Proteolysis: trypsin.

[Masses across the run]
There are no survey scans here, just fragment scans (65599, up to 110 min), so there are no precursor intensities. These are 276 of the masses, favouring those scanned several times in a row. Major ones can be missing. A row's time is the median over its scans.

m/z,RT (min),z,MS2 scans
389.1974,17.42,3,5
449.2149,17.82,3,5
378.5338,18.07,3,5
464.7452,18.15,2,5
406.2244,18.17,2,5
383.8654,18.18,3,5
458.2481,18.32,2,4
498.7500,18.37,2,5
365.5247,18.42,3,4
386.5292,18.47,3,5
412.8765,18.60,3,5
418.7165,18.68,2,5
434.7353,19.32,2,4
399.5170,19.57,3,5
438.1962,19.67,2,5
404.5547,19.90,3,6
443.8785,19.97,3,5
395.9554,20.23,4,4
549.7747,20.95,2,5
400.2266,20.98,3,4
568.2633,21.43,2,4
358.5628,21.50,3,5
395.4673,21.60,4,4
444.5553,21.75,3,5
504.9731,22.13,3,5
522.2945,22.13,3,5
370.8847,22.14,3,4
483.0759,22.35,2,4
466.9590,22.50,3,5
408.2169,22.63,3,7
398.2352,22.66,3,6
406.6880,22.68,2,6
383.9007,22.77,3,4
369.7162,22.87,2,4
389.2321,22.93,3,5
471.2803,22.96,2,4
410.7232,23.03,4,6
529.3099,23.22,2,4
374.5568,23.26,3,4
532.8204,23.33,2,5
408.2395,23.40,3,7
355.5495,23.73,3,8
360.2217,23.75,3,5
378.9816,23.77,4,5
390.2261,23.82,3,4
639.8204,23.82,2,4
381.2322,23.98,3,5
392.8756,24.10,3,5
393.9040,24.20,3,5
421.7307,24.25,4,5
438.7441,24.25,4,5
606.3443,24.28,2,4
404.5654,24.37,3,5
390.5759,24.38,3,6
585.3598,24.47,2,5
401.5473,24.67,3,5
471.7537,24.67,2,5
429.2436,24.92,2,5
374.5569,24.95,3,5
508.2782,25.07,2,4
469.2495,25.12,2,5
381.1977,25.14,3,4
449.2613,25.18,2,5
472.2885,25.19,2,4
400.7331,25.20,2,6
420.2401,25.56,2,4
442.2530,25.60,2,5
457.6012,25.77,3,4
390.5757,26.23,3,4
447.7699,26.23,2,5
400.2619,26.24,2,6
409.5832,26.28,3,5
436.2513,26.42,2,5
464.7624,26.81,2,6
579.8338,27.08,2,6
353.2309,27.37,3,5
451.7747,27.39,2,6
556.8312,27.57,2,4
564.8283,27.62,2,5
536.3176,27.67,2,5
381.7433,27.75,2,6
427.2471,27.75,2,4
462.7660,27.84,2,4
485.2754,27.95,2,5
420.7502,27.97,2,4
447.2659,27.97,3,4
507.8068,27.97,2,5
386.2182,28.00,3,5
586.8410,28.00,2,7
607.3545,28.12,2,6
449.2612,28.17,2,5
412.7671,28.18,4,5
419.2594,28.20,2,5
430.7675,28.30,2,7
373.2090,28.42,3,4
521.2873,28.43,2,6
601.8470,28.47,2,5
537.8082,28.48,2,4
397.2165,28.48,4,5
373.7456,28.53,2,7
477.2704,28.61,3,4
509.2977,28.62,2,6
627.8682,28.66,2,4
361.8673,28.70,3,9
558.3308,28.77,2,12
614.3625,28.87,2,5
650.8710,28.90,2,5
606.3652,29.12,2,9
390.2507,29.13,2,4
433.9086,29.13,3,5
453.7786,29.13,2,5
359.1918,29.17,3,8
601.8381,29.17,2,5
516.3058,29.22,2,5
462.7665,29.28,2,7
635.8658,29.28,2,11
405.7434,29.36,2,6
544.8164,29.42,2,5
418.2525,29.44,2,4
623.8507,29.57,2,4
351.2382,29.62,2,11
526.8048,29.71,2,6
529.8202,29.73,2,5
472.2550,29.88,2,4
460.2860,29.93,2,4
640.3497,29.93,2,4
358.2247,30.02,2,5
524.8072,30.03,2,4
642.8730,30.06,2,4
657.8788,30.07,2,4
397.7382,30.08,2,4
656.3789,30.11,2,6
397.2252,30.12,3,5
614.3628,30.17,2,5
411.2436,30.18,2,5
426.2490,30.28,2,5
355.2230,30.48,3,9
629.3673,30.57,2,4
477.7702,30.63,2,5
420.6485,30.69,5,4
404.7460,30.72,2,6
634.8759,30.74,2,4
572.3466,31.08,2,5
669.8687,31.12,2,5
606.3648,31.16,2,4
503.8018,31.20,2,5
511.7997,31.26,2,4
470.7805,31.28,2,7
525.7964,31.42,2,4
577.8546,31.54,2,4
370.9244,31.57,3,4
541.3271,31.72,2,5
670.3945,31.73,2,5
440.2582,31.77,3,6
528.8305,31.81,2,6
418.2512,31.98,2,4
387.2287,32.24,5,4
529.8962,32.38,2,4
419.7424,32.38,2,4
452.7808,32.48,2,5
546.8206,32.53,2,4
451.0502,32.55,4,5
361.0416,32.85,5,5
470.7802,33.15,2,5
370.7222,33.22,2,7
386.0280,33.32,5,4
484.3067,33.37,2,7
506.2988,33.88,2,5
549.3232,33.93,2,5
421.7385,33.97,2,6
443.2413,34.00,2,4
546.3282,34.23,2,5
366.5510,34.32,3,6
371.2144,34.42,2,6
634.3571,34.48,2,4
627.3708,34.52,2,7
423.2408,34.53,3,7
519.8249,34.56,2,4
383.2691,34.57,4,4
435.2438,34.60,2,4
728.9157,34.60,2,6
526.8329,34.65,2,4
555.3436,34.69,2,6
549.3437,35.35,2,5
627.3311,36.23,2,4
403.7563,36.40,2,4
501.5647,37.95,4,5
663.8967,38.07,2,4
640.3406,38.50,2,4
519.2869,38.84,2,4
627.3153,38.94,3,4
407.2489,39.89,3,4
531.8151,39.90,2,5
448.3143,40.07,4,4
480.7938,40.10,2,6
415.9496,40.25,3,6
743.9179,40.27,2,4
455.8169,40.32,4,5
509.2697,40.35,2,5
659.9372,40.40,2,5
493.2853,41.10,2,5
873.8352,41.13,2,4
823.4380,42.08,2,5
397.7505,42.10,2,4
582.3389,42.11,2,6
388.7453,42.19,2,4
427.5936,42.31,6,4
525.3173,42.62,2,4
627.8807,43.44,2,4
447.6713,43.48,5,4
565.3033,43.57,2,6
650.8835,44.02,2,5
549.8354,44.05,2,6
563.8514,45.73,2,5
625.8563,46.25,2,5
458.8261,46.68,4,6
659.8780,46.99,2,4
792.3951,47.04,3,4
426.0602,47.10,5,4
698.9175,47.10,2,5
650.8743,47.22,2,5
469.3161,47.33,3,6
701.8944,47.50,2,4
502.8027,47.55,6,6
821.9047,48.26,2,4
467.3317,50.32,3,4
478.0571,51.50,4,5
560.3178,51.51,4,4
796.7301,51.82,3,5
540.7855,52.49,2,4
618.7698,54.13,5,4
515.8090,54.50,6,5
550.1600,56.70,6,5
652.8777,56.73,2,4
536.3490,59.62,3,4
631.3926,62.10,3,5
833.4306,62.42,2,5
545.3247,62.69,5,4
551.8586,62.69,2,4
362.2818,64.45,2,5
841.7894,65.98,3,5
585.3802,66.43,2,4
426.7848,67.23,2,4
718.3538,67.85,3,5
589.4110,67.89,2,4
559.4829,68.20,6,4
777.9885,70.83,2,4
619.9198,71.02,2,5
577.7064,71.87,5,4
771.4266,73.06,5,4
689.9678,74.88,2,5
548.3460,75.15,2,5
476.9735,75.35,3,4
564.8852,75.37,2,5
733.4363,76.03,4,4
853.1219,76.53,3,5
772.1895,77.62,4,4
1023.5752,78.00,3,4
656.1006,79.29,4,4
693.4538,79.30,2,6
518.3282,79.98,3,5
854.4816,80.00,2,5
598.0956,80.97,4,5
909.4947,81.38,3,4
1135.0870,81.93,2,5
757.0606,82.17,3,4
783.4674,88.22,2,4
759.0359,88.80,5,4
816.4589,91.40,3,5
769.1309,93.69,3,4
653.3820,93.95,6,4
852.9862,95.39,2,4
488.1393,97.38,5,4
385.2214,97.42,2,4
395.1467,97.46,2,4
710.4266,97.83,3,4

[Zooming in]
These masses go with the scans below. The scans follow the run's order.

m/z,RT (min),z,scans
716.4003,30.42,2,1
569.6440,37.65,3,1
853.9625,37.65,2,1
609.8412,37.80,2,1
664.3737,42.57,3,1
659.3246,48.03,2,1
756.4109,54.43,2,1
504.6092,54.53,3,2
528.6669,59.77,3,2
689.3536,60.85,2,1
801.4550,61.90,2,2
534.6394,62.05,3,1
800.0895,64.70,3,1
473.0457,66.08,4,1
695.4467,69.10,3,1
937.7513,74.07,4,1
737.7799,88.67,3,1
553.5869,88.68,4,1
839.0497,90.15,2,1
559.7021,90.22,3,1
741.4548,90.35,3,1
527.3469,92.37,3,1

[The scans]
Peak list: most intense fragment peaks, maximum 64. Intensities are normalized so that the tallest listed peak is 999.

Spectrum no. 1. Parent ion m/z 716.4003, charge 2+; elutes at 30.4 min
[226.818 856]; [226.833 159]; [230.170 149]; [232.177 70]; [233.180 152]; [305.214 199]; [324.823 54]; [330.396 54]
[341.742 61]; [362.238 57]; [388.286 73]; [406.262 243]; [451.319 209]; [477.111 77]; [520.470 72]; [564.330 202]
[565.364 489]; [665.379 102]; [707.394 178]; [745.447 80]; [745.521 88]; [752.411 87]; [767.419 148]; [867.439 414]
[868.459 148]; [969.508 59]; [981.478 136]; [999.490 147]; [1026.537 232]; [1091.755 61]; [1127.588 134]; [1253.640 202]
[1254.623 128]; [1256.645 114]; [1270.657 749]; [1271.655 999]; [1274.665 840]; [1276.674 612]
Assignments: 451.319 -> y1, 565.364 -> y2, 767.419 -> y4, 868.459 -> y5, 969.508 -> y6, 1026.537 -> y7, 406.262 -> b1, 564.330 -> b3, 665.379 -> b4, 752.411 -> b5, 867.439 -> b6, 981.478 -> b7, 707.394 -> parent-H2O^2, 305.214 -> intact tag
First choice: [TMTpro]-TGTTSDNK[TMTpro] - 99%

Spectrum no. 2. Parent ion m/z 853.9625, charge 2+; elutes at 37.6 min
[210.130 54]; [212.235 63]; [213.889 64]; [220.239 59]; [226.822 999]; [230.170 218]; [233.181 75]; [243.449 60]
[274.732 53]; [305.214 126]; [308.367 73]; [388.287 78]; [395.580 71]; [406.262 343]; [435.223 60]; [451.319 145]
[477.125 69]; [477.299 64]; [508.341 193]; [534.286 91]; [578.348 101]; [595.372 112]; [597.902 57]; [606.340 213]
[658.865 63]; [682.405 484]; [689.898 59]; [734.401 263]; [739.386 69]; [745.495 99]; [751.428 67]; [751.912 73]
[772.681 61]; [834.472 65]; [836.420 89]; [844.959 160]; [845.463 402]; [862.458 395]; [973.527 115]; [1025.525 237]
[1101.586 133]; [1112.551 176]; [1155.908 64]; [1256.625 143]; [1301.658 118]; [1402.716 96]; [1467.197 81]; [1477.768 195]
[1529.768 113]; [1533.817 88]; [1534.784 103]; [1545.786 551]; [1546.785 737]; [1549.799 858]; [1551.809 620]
Assignments: 451.319 -> y1, 508.341 -> y2, 595.372 -> y3, 682.405 -> y4, 845.463 -> y5, 973.527 -> y6, 1101.586 -> y7, 1301.658 -> y9, 406.262 -> b1, 477.299 -> b2, 606.340 -> b3, 734.401 -> b4, 862.458 -> b5, 1025.525 -> b6, 1112.551 -> b7, 578.348 -> a3, 844.959 -> parent-H2O^2, 305.214 -> intact tag
First choice: [TMTpro]-TAEQQYSSGK[TMTpro] - 99%

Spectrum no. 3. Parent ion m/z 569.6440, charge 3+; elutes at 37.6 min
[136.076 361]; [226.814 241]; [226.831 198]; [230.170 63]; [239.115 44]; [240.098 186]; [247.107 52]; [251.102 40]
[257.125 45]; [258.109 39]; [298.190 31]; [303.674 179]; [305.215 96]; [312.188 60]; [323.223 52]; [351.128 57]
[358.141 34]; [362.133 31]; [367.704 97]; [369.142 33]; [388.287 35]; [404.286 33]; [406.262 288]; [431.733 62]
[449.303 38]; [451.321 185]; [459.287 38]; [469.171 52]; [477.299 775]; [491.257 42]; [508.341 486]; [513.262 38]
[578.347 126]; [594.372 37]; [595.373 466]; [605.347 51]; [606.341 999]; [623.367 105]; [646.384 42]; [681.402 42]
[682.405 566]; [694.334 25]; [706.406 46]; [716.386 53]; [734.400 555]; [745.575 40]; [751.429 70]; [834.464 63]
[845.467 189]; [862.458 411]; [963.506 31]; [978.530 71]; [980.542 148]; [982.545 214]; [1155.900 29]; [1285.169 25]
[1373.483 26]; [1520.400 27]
The same neutral mass as scan 2, at another charge and at about the same time. The peaks in common include that scan's b3, b4, b5, y1, y2, y3, y4 and y5.
Assignments: 451.321 -> y1, 508.341 -> y2, 595.373 -> y3, 298.190 -> y3^2, 682.405 -> y4, 845.467 -> y5, 406.262 -> b1, 477.299 -> b2, 606.341 -> b3, 734.400 -> b4, 862.458 -> b5, 459.287 -> b2-H2O, 716.386 -> b4-H2O, 449.303 -> a2, 578.347 -> a3, 706.406 -> a4, 834.464 -> a5, 240.098 -> int EQ-H2O, 251.102 -> int YS, 257.125 -> int QQ, 258.109 -> int EQ, 136.076 -> Y immonium, 305.215 -> intact tag
First choice: [TMTpro]-TAEQQYSSGK[TMTpro] - 99%

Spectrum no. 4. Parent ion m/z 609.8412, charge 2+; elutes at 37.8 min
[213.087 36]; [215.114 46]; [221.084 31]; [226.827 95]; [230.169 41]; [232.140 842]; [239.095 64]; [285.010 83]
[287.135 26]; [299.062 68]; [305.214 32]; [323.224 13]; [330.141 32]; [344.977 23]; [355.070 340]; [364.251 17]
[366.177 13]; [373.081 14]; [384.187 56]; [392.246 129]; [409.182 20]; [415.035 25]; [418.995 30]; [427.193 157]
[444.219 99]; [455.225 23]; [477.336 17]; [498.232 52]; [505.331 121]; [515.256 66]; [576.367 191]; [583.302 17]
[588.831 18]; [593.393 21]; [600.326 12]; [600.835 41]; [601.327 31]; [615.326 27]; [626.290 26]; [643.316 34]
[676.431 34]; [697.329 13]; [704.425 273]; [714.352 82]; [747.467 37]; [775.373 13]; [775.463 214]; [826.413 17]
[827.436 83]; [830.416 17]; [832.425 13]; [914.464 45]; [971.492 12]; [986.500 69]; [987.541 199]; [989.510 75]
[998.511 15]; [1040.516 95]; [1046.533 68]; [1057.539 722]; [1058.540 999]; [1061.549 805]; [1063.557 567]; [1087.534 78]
Assignments: 232.140 -> y2, 444.219 -> y4, 515.256 -> y5, 643.316 -> y6, 714.352 -> y7, 827.436 -> y8, 392.246 -> b1, 505.331 -> b2, 576.367 -> b3, 704.425 -> b4, 775.463 -> b5, 987.541 -> b7, 215.114 -> y2-NH3, 330.141 -> y3-NH3, 427.193 -> y4-NH3, 498.232 -> y5-NH3, 626.290 -> y6-NH3, 697.329 -> y7-NH3, 364.251 -> a1, 477.336 -> a2, 676.431 -> a4, 747.467 -> a5, 600.835 -> parent-H2O^2, 601.327 -> parent-NH3^2, 305.214 -> intact tag
First choice: [TMTpro]-SLAQAPDGR - 99%

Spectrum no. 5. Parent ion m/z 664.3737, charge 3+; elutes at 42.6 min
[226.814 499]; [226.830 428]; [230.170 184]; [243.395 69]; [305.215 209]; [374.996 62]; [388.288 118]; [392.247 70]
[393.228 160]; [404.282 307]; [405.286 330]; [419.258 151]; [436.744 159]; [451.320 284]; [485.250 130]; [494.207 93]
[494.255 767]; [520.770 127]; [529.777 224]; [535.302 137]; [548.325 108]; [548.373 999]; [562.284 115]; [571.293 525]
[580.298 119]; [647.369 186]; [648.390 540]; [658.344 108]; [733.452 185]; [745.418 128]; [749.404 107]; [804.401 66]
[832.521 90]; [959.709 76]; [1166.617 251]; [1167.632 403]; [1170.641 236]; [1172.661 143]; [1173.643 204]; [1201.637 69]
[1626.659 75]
Assignments: 451.320 -> y1, 548.373 -> y2, 733.452 -> y4, 832.521 -> y5, 535.302 -> b2, 648.390 -> b3, 393.228 -> b4^2, 436.744 -> b5^2, 494.255 -> b6^2, 529.777 -> b7^2, 580.298 -> b8^2, 658.344 -> b10^2, 485.250 -> b6-H2O^2, 520.770 -> b7-H2O^2, 571.293 -> b8-H2O^2, 305.215 -> intact tag
First choice: [TMTpro]-Q[Deamidated]TLHSDATVGQPK[TMTpro] - 95%

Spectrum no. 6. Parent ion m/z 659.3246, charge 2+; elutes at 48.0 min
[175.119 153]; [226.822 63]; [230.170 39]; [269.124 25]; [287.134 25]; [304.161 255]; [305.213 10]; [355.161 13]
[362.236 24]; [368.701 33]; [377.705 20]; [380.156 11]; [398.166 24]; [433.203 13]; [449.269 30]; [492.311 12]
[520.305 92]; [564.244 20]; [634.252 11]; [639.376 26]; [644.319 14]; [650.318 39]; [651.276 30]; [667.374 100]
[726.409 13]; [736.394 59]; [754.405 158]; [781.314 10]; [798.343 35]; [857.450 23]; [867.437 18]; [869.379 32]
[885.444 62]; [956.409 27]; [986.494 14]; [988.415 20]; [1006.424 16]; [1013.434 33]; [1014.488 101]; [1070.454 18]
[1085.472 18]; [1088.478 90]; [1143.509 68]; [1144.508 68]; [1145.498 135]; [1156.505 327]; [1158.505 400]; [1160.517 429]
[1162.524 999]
Assignments: 175.119 -> y1, 304.161 -> y2, 433.203 -> y3, 564.244 -> y4, 651.276 -> y5, 798.343 -> y6, 869.379 -> y7, 956.409 -> y8, 362.236 -> b1, 449.269 -> b2, 520.305 -> b3, 667.374 -> b4, 754.405 -> b5, 885.444 -> b6, 1014.488 -> b7, 287.134 -> y2-NH3, 634.252 -> y5-NH3, 781.314 -> y6-NH3, 736.394 -> b5-H2O, 867.437 -> b6-H2O, 492.311 -> a3, 639.376 -> a4, 726.409 -> a5, 857.450 -> a6, 986.494 -> a7, 650.318 -> parent-H2O^2, 305.213 -> intact tag
First choice: [TMTpro]-GSAFSMEER - 99%

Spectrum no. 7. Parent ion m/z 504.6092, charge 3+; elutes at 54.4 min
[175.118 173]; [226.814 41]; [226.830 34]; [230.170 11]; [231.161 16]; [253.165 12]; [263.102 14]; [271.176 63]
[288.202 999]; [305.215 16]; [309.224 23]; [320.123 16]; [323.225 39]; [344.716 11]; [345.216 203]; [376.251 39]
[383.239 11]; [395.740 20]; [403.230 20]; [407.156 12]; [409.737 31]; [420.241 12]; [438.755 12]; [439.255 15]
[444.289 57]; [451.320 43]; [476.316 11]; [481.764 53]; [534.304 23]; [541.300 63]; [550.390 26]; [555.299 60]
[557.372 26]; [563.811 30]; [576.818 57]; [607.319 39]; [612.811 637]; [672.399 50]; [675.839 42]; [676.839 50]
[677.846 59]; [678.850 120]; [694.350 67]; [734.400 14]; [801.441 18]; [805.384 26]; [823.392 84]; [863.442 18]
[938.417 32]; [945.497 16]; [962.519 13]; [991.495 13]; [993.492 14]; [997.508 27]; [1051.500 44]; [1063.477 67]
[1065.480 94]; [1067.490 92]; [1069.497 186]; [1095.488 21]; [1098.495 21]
Assignments: 175.118 -> y1, 288.202 -> y2, 403.230 -> y3, 607.319 -> y5, 694.350 -> y6, 823.392 -> y7, 938.417 -> y8, 1051.500 -> y9, 231.161 -> b1^2, 345.216 -> b3^2, 409.737 -> b4^2, 962.519 -> b6, 481.764 -> b6^2, 555.299 -> b7^2, 612.811 -> b8^2, 271.176 -> y2-NH3, 805.384 -> y7-H2O, 557.372 -> b2-NH3, 672.399 -> b3-NH3, 801.441 -> b4-NH3, 945.497 -> b6-NH3, 263.102 -> int FD, 320.123 -> int GFD, 407.156 -> int SGFD, 305.215 -> intact tag
First choice: [TMTpro]-RIDESGFDIR - 99%

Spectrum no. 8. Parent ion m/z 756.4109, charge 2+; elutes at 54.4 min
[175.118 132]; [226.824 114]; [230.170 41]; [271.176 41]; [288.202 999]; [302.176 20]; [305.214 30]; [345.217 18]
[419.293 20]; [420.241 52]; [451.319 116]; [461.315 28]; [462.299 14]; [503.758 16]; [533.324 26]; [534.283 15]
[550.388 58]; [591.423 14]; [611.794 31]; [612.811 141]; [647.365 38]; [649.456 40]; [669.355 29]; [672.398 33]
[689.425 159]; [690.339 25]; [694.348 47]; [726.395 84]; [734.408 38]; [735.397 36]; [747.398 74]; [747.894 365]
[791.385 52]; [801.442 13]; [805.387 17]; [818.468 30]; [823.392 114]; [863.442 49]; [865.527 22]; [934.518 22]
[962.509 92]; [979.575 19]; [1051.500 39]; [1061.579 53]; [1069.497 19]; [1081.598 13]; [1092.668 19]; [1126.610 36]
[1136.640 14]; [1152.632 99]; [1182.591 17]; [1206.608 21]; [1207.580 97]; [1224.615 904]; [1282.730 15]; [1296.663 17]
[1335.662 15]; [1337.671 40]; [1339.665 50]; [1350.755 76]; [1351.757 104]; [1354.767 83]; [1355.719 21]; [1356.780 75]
The same neutral mass as scan 7, in a different charge state and at about the same time. Recurring here: that scan's b8^2, y1, y2, y6, y7 and y9.
Assignments: 175.118 -> y1, 288.202 -> y2, 694.348 -> y6, 823.392 -> y7, 1051.500 -> y9, 461.315 -> b1, 689.425 -> b3, 818.468 -> b4, 1224.615 -> b8, 612.811 -> b8^2, 669.355 -> b9^2, 271.176 -> y2-NH3, 805.387 -> y7-H2O, 672.398 -> b3-NH3, 801.442 -> b4-NH3, 1206.608 -> b8-H2O, 1207.580 -> b8-NH3, 747.398 -> parent-H2O^2, 747.894 -> parent-NH3^2, 305.214 -> intact tag
First choice: [TMTpro]-RIDESGFDIR - 99%
Further peaks fit a co-eluting peptide: [TMTpro]-DLNSEVVK[TMTpro], charge 2, m/z 756.45; its peaks: 451.319 -> y1, 533.324 -> b2, 550.388 -> y2, 647.365 -> b3, 649.456 -> y3, 863.442 -> b5, 865.527 -> y5, 962.509 -> b6, 979.575 -> y6, 1061.579 -> b7

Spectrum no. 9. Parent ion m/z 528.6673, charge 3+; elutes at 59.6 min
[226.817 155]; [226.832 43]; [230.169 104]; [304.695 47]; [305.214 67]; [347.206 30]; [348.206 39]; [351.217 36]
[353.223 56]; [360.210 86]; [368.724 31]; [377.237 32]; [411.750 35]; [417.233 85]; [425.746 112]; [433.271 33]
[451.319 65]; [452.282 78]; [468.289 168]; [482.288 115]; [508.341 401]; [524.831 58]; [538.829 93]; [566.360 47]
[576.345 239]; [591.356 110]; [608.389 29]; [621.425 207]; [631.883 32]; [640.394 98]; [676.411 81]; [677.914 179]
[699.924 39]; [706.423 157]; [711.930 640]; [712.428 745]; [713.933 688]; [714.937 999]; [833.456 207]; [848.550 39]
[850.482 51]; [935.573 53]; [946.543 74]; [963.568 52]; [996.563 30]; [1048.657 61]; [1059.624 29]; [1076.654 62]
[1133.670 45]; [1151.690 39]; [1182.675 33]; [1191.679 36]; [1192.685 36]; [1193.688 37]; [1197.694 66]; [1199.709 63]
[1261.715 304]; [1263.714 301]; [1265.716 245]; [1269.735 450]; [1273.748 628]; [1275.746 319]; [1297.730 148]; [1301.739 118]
Assignments: 451.319 -> y1, 508.341 -> y2, 621.425 -> y3, 848.550 -> y5, 452.282 -> b1, 608.389 -> b2, 304.695 -> b2^2, 368.724 -> b3^2, 850.482 -> b4, 425.746 -> b4^2, 963.568 -> b5, 482.288 -> b5^2, 1076.654 -> b6, 538.829 -> b6^2, 1133.670 -> b7, 591.356 -> b2-NH3, 360.210 -> b3-NH3^2, 833.456 -> b4-NH3, 417.233 -> b4-NH3^2, 946.543 -> b5-NH3, 1059.624 -> b6-NH3, 935.573 -> a5, 1048.657 -> a6, 305.214 -> intact tag
First choice: [TMTpro]-FRQNLLGK[TMTpro] - 99%

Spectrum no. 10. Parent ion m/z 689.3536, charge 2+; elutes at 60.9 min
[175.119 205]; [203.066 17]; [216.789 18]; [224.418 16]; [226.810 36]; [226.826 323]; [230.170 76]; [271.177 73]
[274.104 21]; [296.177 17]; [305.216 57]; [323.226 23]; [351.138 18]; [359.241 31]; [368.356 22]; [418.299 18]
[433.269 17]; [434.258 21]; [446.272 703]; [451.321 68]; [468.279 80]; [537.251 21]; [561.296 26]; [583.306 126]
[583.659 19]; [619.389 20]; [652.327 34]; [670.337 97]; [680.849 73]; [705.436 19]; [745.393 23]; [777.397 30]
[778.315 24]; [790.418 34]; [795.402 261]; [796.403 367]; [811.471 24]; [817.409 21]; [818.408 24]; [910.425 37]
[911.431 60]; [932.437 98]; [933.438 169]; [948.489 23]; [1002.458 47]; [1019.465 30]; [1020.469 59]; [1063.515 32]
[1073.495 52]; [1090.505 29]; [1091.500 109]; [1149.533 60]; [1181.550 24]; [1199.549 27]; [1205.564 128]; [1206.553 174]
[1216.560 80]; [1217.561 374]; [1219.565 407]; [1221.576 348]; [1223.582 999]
Assignments: 175.119 -> y1, 359.241 -> y3, 446.272 -> y4, 561.296 -> y5, 795.402 -> y7, 910.425 -> y8, 468.279 -> b1, 583.306 -> b2, 670.337 -> b3, 817.409 -> b4, 932.437 -> b5, 1019.465 -> b6, 1090.505 -> b7, 271.177 -> y2-NH3, 777.397 -> y7-H2O, 652.327 -> b3-H2O, 274.104 -> int DSA, 305.216 -> intact tag
First choice: [TMTpro]-YDSFDSALR - 99%

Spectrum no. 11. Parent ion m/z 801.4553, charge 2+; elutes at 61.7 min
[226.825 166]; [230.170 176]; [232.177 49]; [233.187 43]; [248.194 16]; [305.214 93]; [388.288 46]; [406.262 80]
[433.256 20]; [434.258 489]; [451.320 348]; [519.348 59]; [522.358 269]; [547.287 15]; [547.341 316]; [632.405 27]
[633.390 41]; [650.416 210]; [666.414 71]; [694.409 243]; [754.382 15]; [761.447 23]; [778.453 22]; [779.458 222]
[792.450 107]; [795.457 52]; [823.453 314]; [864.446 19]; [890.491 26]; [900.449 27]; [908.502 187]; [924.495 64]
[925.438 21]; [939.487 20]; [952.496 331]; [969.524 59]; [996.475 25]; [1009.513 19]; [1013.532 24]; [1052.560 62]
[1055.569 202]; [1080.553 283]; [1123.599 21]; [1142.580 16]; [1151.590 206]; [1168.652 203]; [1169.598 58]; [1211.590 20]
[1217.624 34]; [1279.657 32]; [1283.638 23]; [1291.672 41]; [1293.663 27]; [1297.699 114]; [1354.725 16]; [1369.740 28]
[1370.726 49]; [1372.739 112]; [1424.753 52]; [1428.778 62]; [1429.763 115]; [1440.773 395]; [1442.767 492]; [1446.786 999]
Assignments: 451.320 -> y1, 522.358 -> y2, 650.416 -> y3, 779.458 -> y4, 908.502 -> y5, 1055.569 -> y6, 1168.652 -> y7, 434.258 -> b1, 547.341 -> b2, 694.409 -> b3, 823.453 -> b4, 952.496 -> b5, 1080.553 -> b6, 1151.590 -> b7, 632.405 -> y3-H2O, 633.390 -> y3-NH3, 761.447 -> y4-H2O, 890.491 -> y5-H2O, 406.262 -> a1, 519.348 -> a2, 666.414 -> a3, 795.457 -> a4, 924.495 -> a5, 1052.560 -> a6, 1123.599 -> a7, 792.450 -> parent-H2O^2, 305.214 -> intact tag
First choice: [TMTpro]-ELFEEQAK[TMTpro] - 99%

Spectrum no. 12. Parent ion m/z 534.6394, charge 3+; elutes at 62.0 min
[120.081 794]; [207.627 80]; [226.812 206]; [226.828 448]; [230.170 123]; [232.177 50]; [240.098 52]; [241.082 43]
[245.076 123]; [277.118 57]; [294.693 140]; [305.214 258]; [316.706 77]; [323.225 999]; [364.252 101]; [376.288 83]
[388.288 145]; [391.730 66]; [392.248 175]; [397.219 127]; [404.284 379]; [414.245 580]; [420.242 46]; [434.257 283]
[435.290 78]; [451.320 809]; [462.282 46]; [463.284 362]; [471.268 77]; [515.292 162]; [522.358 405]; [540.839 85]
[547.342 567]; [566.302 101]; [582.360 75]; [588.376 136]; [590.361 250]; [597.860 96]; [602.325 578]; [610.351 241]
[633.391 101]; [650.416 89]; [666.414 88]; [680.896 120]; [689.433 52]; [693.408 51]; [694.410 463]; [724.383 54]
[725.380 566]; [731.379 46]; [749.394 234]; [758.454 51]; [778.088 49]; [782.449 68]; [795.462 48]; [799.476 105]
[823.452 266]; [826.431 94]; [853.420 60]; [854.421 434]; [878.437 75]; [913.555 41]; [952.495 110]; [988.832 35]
The same neutral mass as scan 11, at another charge and at about the same time. Shared peaks include scan 11's b1, b2, b3, b4, b5, y1, y2 and y3.
Assignments: 451.320 -> y1, 522.358 -> y2, 650.416 -> y3, 434.257 -> b1, 547.342 -> b2, 694.410 -> b3, 823.452 -> b4, 952.495 -> b5, 633.391 -> y3-NH3, 666.414 -> a3, 795.462 -> a4, 120.081 -> F immonium, 305.214 -> intact tag
First choice: [TMTpro]-ELFEEQAK[TMTpro] - 99%

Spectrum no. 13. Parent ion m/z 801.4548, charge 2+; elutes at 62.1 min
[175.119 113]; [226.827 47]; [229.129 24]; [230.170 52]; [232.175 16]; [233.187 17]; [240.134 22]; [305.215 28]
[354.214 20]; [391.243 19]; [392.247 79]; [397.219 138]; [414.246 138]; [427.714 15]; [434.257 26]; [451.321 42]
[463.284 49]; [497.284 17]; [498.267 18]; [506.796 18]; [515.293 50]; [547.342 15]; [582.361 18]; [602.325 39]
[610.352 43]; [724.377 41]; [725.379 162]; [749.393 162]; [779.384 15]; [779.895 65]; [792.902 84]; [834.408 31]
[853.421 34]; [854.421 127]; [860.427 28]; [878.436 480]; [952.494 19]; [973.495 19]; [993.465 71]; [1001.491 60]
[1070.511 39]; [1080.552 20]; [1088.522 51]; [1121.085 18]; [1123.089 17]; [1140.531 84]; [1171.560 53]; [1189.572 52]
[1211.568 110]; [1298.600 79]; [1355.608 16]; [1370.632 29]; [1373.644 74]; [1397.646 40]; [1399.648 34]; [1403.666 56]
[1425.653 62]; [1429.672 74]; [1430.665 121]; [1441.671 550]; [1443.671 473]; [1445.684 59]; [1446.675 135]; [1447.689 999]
The same precursor as scan 11 and at about the same time. The peaks in common include scan 11's b1, b2, b5, b6 and y1.
Assignments: 451.321 -> y1, 434.257 -> b1, 547.342 -> b2, 952.494 -> b5, 1080.552 -> b6, 305.215 -> intact tag
First choice: [TMTpro]-ELFEEQAK[TMTpro] - 90%
Further peaks fit a co-eluting peptide: [TMTpro]-SAFDEFSTPAAR, charge 2, m/z 801.91; its peaks: 175.119 -> y1, 414.246 -> y4, 463.284 -> b2, 515.293 -> y5, 602.325 -> y6, 610.352 -> b3, 725.379 -> b4, 749.393 -> y7, 854.421 -> b5, 878.436 -> y8, 993.465 -> y9, 1001.491 -> b6, 1088.522 -> b7, 1140.531 -> y10, 1189.572 -> b8, 1211.568 -> y11

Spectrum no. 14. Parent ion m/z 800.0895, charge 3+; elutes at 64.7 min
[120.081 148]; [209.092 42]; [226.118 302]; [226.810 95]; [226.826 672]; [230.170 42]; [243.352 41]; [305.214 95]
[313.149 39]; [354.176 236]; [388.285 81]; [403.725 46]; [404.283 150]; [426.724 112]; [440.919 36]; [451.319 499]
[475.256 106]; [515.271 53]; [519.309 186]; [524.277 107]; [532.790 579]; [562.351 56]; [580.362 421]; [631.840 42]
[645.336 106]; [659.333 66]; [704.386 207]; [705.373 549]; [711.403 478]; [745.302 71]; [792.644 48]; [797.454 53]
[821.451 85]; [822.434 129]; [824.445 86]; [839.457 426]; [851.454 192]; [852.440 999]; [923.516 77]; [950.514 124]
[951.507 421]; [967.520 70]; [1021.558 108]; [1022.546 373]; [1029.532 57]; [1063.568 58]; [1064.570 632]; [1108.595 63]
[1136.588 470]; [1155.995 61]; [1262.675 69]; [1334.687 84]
Assignments: 451.319 -> y1, 580.362 -> y2, 711.403 -> y3, 839.457 -> y4, 967.520 -> y5, 1064.570 -> y6, 532.790 -> y6^2, 1262.675 -> y8, 631.840 -> y8^2, 404.283 -> b1, 519.309 -> b2, 705.373 -> b4, 852.440 -> b5, 951.507 -> b6, 1022.546 -> b7, 1136.588 -> b8, 1334.687 -> b10, 562.351 -> y2-H2O, 821.451 -> y4-H2O, 822.434 -> y4-NH3, 475.256 -> y5-H2O^2, 524.277 -> y6-NH3^2, 824.445 -> a5, 923.516 -> a6, 1108.595 -> a8, 226.118 -> int PQ, 313.149 -> int NPT, 354.176 -> int PQQ, 120.081 -> F immonium, 305.214 -> intact tag
First choice: [TMTpro]-VDGQ[Deamidated]FVANPTPQQMEK[TMTpro] - 95%

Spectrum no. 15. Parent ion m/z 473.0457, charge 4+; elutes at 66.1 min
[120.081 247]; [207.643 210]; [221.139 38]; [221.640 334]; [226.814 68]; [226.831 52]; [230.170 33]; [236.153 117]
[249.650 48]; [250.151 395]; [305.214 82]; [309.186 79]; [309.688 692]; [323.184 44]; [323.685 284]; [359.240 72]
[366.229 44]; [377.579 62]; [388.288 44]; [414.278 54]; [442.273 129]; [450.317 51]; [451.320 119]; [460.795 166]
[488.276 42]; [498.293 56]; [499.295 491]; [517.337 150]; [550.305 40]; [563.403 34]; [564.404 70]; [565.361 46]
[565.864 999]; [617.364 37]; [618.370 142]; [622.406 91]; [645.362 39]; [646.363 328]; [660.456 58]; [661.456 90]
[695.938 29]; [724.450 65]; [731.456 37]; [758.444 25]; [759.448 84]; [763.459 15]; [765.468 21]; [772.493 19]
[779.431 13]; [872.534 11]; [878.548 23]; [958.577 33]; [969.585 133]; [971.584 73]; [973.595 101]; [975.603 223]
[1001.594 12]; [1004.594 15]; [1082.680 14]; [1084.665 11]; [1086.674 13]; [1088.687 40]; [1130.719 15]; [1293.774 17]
Assignments: 359.240 -> y3, 460.795 -> y5^2, 517.337 -> y6^2, 1130.719 -> y7, 565.864 -> y7^2, 377.579 -> y7^3, 622.406 -> y8^2, 695.938 -> y9^2, 724.450 -> y10^2, 442.273 -> b1, 221.640 -> b1^2, 499.295 -> b2, 250.151 -> b2^2, 646.363 -> b3, 323.685 -> b3^2, 759.448 -> b4, 969.585 -> b6, 414.278 -> a1, 618.370 -> a3, 731.456 -> a4, 772.493 -> int PLK[TMTpro]E, 120.081 -> F immonium, 305.214 -> intact tag
First choice: [TMTpro]-HGFLPLK[TMTpro]EIAR - 99%

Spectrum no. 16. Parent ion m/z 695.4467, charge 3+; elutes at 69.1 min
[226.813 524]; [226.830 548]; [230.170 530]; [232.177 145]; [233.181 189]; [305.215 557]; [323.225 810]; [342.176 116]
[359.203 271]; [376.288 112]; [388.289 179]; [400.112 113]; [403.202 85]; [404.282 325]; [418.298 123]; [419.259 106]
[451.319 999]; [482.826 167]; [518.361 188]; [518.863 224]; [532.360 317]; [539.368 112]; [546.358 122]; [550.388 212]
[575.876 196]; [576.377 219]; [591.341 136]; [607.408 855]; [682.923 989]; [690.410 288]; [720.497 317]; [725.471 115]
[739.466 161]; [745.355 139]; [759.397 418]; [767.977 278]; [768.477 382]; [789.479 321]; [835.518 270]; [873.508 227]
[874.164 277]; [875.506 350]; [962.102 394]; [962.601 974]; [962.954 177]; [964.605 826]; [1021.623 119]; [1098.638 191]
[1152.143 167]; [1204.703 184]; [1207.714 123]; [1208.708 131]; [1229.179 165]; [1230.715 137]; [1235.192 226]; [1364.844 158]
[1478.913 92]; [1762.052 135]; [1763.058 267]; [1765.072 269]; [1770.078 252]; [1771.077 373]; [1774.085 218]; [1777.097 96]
Assignments: 451.319 -> y1, 550.388 -> y2, 607.408 -> y3, 720.497 -> y4, 835.518 -> y5, 1021.623 -> y7, 404.282 -> b1, 532.360 -> b5^2, 575.876 -> b6^2, 1364.844 -> b8, 682.923 -> b8^2, 739.466 -> b9^2, 767.977 -> b10^2, 376.288 -> a1, 305.215 -> intact tag, 576.377 -> b6^2 iso1, 768.477 -> b10^2 iso1
First choice: [TMTpro]-VK[TMTpro]GGLSVDIGVK[TMTpro] - 99%

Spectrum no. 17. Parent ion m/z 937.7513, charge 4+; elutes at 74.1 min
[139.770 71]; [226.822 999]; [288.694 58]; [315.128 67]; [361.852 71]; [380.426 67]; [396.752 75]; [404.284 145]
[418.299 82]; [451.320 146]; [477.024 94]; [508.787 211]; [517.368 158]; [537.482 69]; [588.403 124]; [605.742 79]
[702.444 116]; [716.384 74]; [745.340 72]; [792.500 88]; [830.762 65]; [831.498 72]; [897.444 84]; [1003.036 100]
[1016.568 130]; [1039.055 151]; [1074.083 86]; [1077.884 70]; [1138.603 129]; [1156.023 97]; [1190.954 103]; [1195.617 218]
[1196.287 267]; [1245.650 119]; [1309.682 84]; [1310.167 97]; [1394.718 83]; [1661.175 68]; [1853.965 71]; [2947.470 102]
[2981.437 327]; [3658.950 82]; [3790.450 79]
Assignments: 451.320 -> y1, 226.822 -> y3^3, 792.500 -> y4, 396.752 -> y4^2, 1003.036 -> y11^2, 1074.083 -> y13^2, 716.384 -> y13^3, 1138.603 -> y14^2, 1195.617 -> y15^2, 1309.682 -> y17^2, 1394.718 -> y19^2, 404.284 -> b1, 517.368 -> b2, 588.403 -> b3, 702.444 -> b4, 831.498 -> b5, 1016.568 -> b7, 315.128 -> int ANE
First choice: [TMTpro]-VIANEQGIEVNEAAFEK[TMTpro]EMEDNRAK[TMTpro] as its M+1 isotope - 99%

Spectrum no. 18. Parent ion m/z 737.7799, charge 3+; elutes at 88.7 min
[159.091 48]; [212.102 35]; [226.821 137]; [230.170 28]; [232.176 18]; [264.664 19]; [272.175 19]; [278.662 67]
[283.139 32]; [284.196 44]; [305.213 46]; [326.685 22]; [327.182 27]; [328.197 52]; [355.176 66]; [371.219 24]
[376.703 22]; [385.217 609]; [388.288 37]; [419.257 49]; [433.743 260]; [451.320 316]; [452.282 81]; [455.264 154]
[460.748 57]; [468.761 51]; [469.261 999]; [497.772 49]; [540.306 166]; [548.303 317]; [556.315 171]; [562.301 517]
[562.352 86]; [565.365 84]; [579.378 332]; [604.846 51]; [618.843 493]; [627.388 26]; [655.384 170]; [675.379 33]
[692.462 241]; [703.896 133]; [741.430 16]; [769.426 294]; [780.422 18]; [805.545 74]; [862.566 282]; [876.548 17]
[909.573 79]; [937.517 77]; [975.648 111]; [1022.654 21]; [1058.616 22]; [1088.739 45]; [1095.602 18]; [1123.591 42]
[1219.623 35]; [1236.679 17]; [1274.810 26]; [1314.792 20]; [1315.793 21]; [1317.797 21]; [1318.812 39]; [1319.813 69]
Assignments: 451.320 -> y1, 579.378 -> y2, 692.462 -> y3, 805.545 -> y4, 862.566 -> y5, 975.648 -> y6, 1088.739 -> y7, 1274.810 -> y8, 419.257 -> b1, 556.315 -> b2, 278.662 -> b2^2, 655.384 -> b3, 328.197 -> b3^2, 769.426 -> b4, 385.217 -> b4^2, 433.743 -> b5^2, 937.517 -> b6, 469.261 -> b6^2, 1123.591 -> b7, 562.301 -> b7^2, 1236.679 -> b8, 618.843 -> b8^2, 675.379 -> b9^2, 703.896 -> b10^2, 562.352 -> y2-NH3, 376.703 -> b4-NH3^2, 460.748 -> b6-NH3^2, 627.388 -> a3, 741.430 -> a4, 1095.602 -> a7, 212.102 -> int NP, 283.139 -> int NPA, 284.196 -> int LIG, 355.176 -> int PAW, 159.091 -> W immonium, 305.213 -> intact tag
First choice: [TMTpro]-NHVNPAWLIGLLQK[TMTpro] - 99%

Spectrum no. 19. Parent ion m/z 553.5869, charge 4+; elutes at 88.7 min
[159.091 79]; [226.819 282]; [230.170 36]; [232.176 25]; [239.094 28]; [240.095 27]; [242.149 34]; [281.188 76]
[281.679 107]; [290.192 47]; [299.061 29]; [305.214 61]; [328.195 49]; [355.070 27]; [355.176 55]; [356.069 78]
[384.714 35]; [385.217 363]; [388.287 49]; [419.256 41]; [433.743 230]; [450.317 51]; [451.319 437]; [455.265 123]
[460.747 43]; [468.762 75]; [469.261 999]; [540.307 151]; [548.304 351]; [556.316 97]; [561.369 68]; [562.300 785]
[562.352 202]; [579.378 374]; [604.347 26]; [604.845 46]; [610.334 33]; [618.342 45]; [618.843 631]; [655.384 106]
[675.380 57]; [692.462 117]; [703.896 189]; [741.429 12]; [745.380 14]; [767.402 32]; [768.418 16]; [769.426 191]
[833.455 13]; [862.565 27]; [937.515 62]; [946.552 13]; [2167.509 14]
The same neutral mass as scan 18, in a different charge state and at about the same time. Shared peaks include scan 18's b7^2, b8^2, b9^2, b10^2, y1, y2, y3 and y5.
Assignments: 451.319 -> y1, 579.378 -> y2, 290.192 -> y2^2, 692.462 -> y3, 862.565 -> y5, 419.256 -> b1, 556.316 -> b2, 655.384 -> b3, 328.195 -> b3^2, 769.426 -> b4, 385.217 -> b4^2, 433.743 -> b5^2, 937.515 -> b6, 469.261 -> b6^2, 562.300 -> b7^2, 618.843 -> b8^2, 675.380 -> b9^2, 703.896 -> b10^2, 561.369 -> y2-H2O, 562.352 -> y2-NH3, 281.679 -> y2-NH3^2, 460.747 -> b6-NH3^2, 610.334 -> b8-NH3^2, 741.429 -> a4, 242.149 -> int LQ, 355.176 -> int PAW, 159.091 -> W immonium, 305.214 -> intact tag
First choice: [TMTpro]-NHVNPAWLIGLLQK[TMTpro] - 99%

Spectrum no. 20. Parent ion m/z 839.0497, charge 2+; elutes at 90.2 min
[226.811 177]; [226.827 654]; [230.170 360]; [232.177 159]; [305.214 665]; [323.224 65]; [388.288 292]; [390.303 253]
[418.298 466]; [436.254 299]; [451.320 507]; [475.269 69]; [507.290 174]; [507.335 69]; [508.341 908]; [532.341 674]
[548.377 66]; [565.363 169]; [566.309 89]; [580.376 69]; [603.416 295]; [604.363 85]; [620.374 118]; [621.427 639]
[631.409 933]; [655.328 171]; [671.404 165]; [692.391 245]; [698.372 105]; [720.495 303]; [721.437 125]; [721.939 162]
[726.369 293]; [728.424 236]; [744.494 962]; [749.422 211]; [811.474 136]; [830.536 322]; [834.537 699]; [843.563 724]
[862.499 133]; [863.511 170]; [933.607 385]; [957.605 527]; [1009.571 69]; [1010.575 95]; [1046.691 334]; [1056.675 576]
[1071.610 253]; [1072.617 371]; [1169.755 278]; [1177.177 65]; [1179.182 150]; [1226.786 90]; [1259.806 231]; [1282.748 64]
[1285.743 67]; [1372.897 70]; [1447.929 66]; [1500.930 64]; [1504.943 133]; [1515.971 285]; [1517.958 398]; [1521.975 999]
Assignments: 451.320 -> y1, 508.341 -> y2, 621.427 -> y3, 720.495 -> y4, 834.537 -> y5, 933.607 -> y6, 1046.691 -> y7, 1259.806 -> y9, 418.298 -> b1, 532.341 -> b2, 631.409 -> b3, 744.494 -> b4, 843.563 -> b5, 957.605 -> b6, 1056.675 -> b7, 1169.755 -> b8, 1226.786 -> b9, 390.303 -> a1, 603.416 -> a3, 830.536 -> parent-NH3^2, 305.214 -> intact tag
First choice: [TMTpro]-LNVLVNVLGK[TMTpro] - 99%
Further peaks fit a co-eluting peptide: [TMTpro]-MALELFK[TMTpro]PFVYNK[TMTpro], charge 3, m/z 838.17; its peaks: 507.290 -> b2, 565.363 -> y2, 620.374 -> b3, 728.424 -> y3, 749.422 -> b4, 862.499 -> b5, 1009.571 -> b6, 1071.610 -> y6

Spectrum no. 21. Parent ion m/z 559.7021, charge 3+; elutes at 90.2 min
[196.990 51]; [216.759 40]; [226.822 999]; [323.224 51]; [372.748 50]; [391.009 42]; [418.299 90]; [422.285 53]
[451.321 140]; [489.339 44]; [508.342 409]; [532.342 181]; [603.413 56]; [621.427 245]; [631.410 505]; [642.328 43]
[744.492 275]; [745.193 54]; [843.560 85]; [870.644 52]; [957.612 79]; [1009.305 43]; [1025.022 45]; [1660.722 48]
Same neutral mass as scan 20, in a different charge state and at about the same time. Shared peaks include that scan's b2, b3, b4, b5, b6, y1, y2 and y3.
Assignments: 451.321 -> y1, 508.342 -> y2, 621.427 -> y3, 418.299 -> b1, 532.342 -> b2, 631.410 -> b3, 744.492 -> b4, 843.560 -> b5, 957.612 -> b6, 603.413 -> a3
First choice: [TMTpro]-LNVLVNVLGK[TMTpro] - 99%

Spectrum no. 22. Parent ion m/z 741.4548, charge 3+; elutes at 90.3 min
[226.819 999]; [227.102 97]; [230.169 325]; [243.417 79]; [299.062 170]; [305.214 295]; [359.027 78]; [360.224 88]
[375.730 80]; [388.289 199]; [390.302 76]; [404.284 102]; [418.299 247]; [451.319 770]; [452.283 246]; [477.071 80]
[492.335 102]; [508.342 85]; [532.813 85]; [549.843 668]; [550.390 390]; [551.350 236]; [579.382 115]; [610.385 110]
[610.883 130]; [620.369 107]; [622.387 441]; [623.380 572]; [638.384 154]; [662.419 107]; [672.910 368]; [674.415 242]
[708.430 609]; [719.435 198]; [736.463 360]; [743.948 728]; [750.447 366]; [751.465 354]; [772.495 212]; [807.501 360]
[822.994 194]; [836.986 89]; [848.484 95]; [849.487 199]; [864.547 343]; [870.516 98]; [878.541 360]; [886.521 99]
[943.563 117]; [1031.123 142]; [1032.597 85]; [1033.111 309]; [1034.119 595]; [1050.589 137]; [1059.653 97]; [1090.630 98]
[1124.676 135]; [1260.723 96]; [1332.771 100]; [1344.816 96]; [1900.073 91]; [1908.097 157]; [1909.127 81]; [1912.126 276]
Assignments: 451.319 -> y1, 550.390 -> y2, 736.463 -> y3, 807.501 -> y4, 878.541 -> y5, 1124.676 -> y7, 452.283 -> b1, 551.350 -> b2, 549.843 -> b4^2, 623.380 -> b5^2, 1344.816 -> b6, 672.910 -> b6^2, 708.430 -> b7^2, 743.948 -> b8^2, 836.986 -> b9^2, 886.521 -> b10^2, 719.435 -> y3-NH3, 360.224 -> y3-NH3^2, 305.214 -> intact tag
First choice: [TMTpro]-FVK[TMTpro]DFVAAWVK[TMTpro] - 99%
Further peaks fit a co-eluting peptide: [TMTpro]-LGFQPVLLPFSPNGK[TMTpro], charge 3, m/z 741.44; its peaks: 508.342 -> y2, 622.387 -> b3, 750.447 -> b4, 1050.589 -> y7, 1059.653 -> b7

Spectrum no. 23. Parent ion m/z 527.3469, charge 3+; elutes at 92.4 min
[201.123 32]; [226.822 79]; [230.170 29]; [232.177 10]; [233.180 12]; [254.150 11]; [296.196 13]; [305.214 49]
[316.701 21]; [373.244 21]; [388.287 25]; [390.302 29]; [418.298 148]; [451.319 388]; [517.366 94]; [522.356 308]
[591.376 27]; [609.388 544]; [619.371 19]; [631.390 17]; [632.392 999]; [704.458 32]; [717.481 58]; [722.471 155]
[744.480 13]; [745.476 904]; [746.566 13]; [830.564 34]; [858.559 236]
Assignments: 451.319 -> y1, 522.356 -> y2, 609.388 -> y3, 722.471 -> y4, 418.298 -> b1, 517.366 -> b2, 632.392 -> b3, 745.476 -> b4, 858.559 -> b5, 591.376 -> y3-H2O, 296.196 -> y3-H2O^2, 704.458 -> y4-H2O, 390.302 -> a1, 717.481 -> a4, 830.564 -> a5, 201.123 -> int LS, 305.214 -> intact tag
First choice: [TMTpro]-LVDLILSAK[TMTpro] - 99%

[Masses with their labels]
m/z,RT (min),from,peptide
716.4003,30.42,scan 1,[TMTpro]-TGTTSDNK[TMTpro]
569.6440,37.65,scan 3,[TMTpro]-TAEQQYSSGK[TMTpro]
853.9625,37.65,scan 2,[TMTpro]-TAEQQYSSGK[TMTpro]
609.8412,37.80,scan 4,[TMTpro]-SLAQAPDGR
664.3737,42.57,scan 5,[TMTpro]-Q[Deamidated]TLHSDATVGQPK[TMTpro]
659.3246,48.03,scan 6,[TMTpro]-GSAFSMEER
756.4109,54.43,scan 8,[TMTpro]-RIDESGFDIR
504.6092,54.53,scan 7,[TMTpro]-RIDESGFDIR
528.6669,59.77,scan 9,[TMTpro]-FRQNLLGK[TMTpro]
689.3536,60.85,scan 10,[TMTpro]-YDSFDSALR
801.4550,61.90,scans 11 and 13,[TMTpro]-ELFEEQAK[TMTpro]
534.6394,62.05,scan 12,[TMTpro]-ELFEEQAK[TMTpro]
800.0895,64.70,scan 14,[TMTpro]-VDGQ[Deamidated]FVANPTPQQMEK[TMTpro]
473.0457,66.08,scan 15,[TMTpro]-HGFLPLK[TMTpro]EIAR
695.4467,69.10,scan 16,[TMTpro]-VK[TMTpro]GGLSVDIGVK[TMTpro]
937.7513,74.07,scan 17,[TMTpro]-VIANEQGIEVNEAAFEK[TMTpro]EMEDNRAK[TMTpro] as its M+1 isotope
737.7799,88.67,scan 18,[TMTpro]-NHVNPAWLIGLLQK[TMTpro]
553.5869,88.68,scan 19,[TMTpro]-NHVNPAWLIGLLQK[TMTpro]
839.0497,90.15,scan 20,[TMTpro]-LNVLVNVLGK[TMTpro]
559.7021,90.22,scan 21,[TMTpro]-LNVLVNVLGK[TMTpro]
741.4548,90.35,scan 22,[TMTpro]-FVK[TMTpro]DFVAAWVK[TMTpro]
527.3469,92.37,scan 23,[TMTpro]-LVDLILSAK[TMTpro]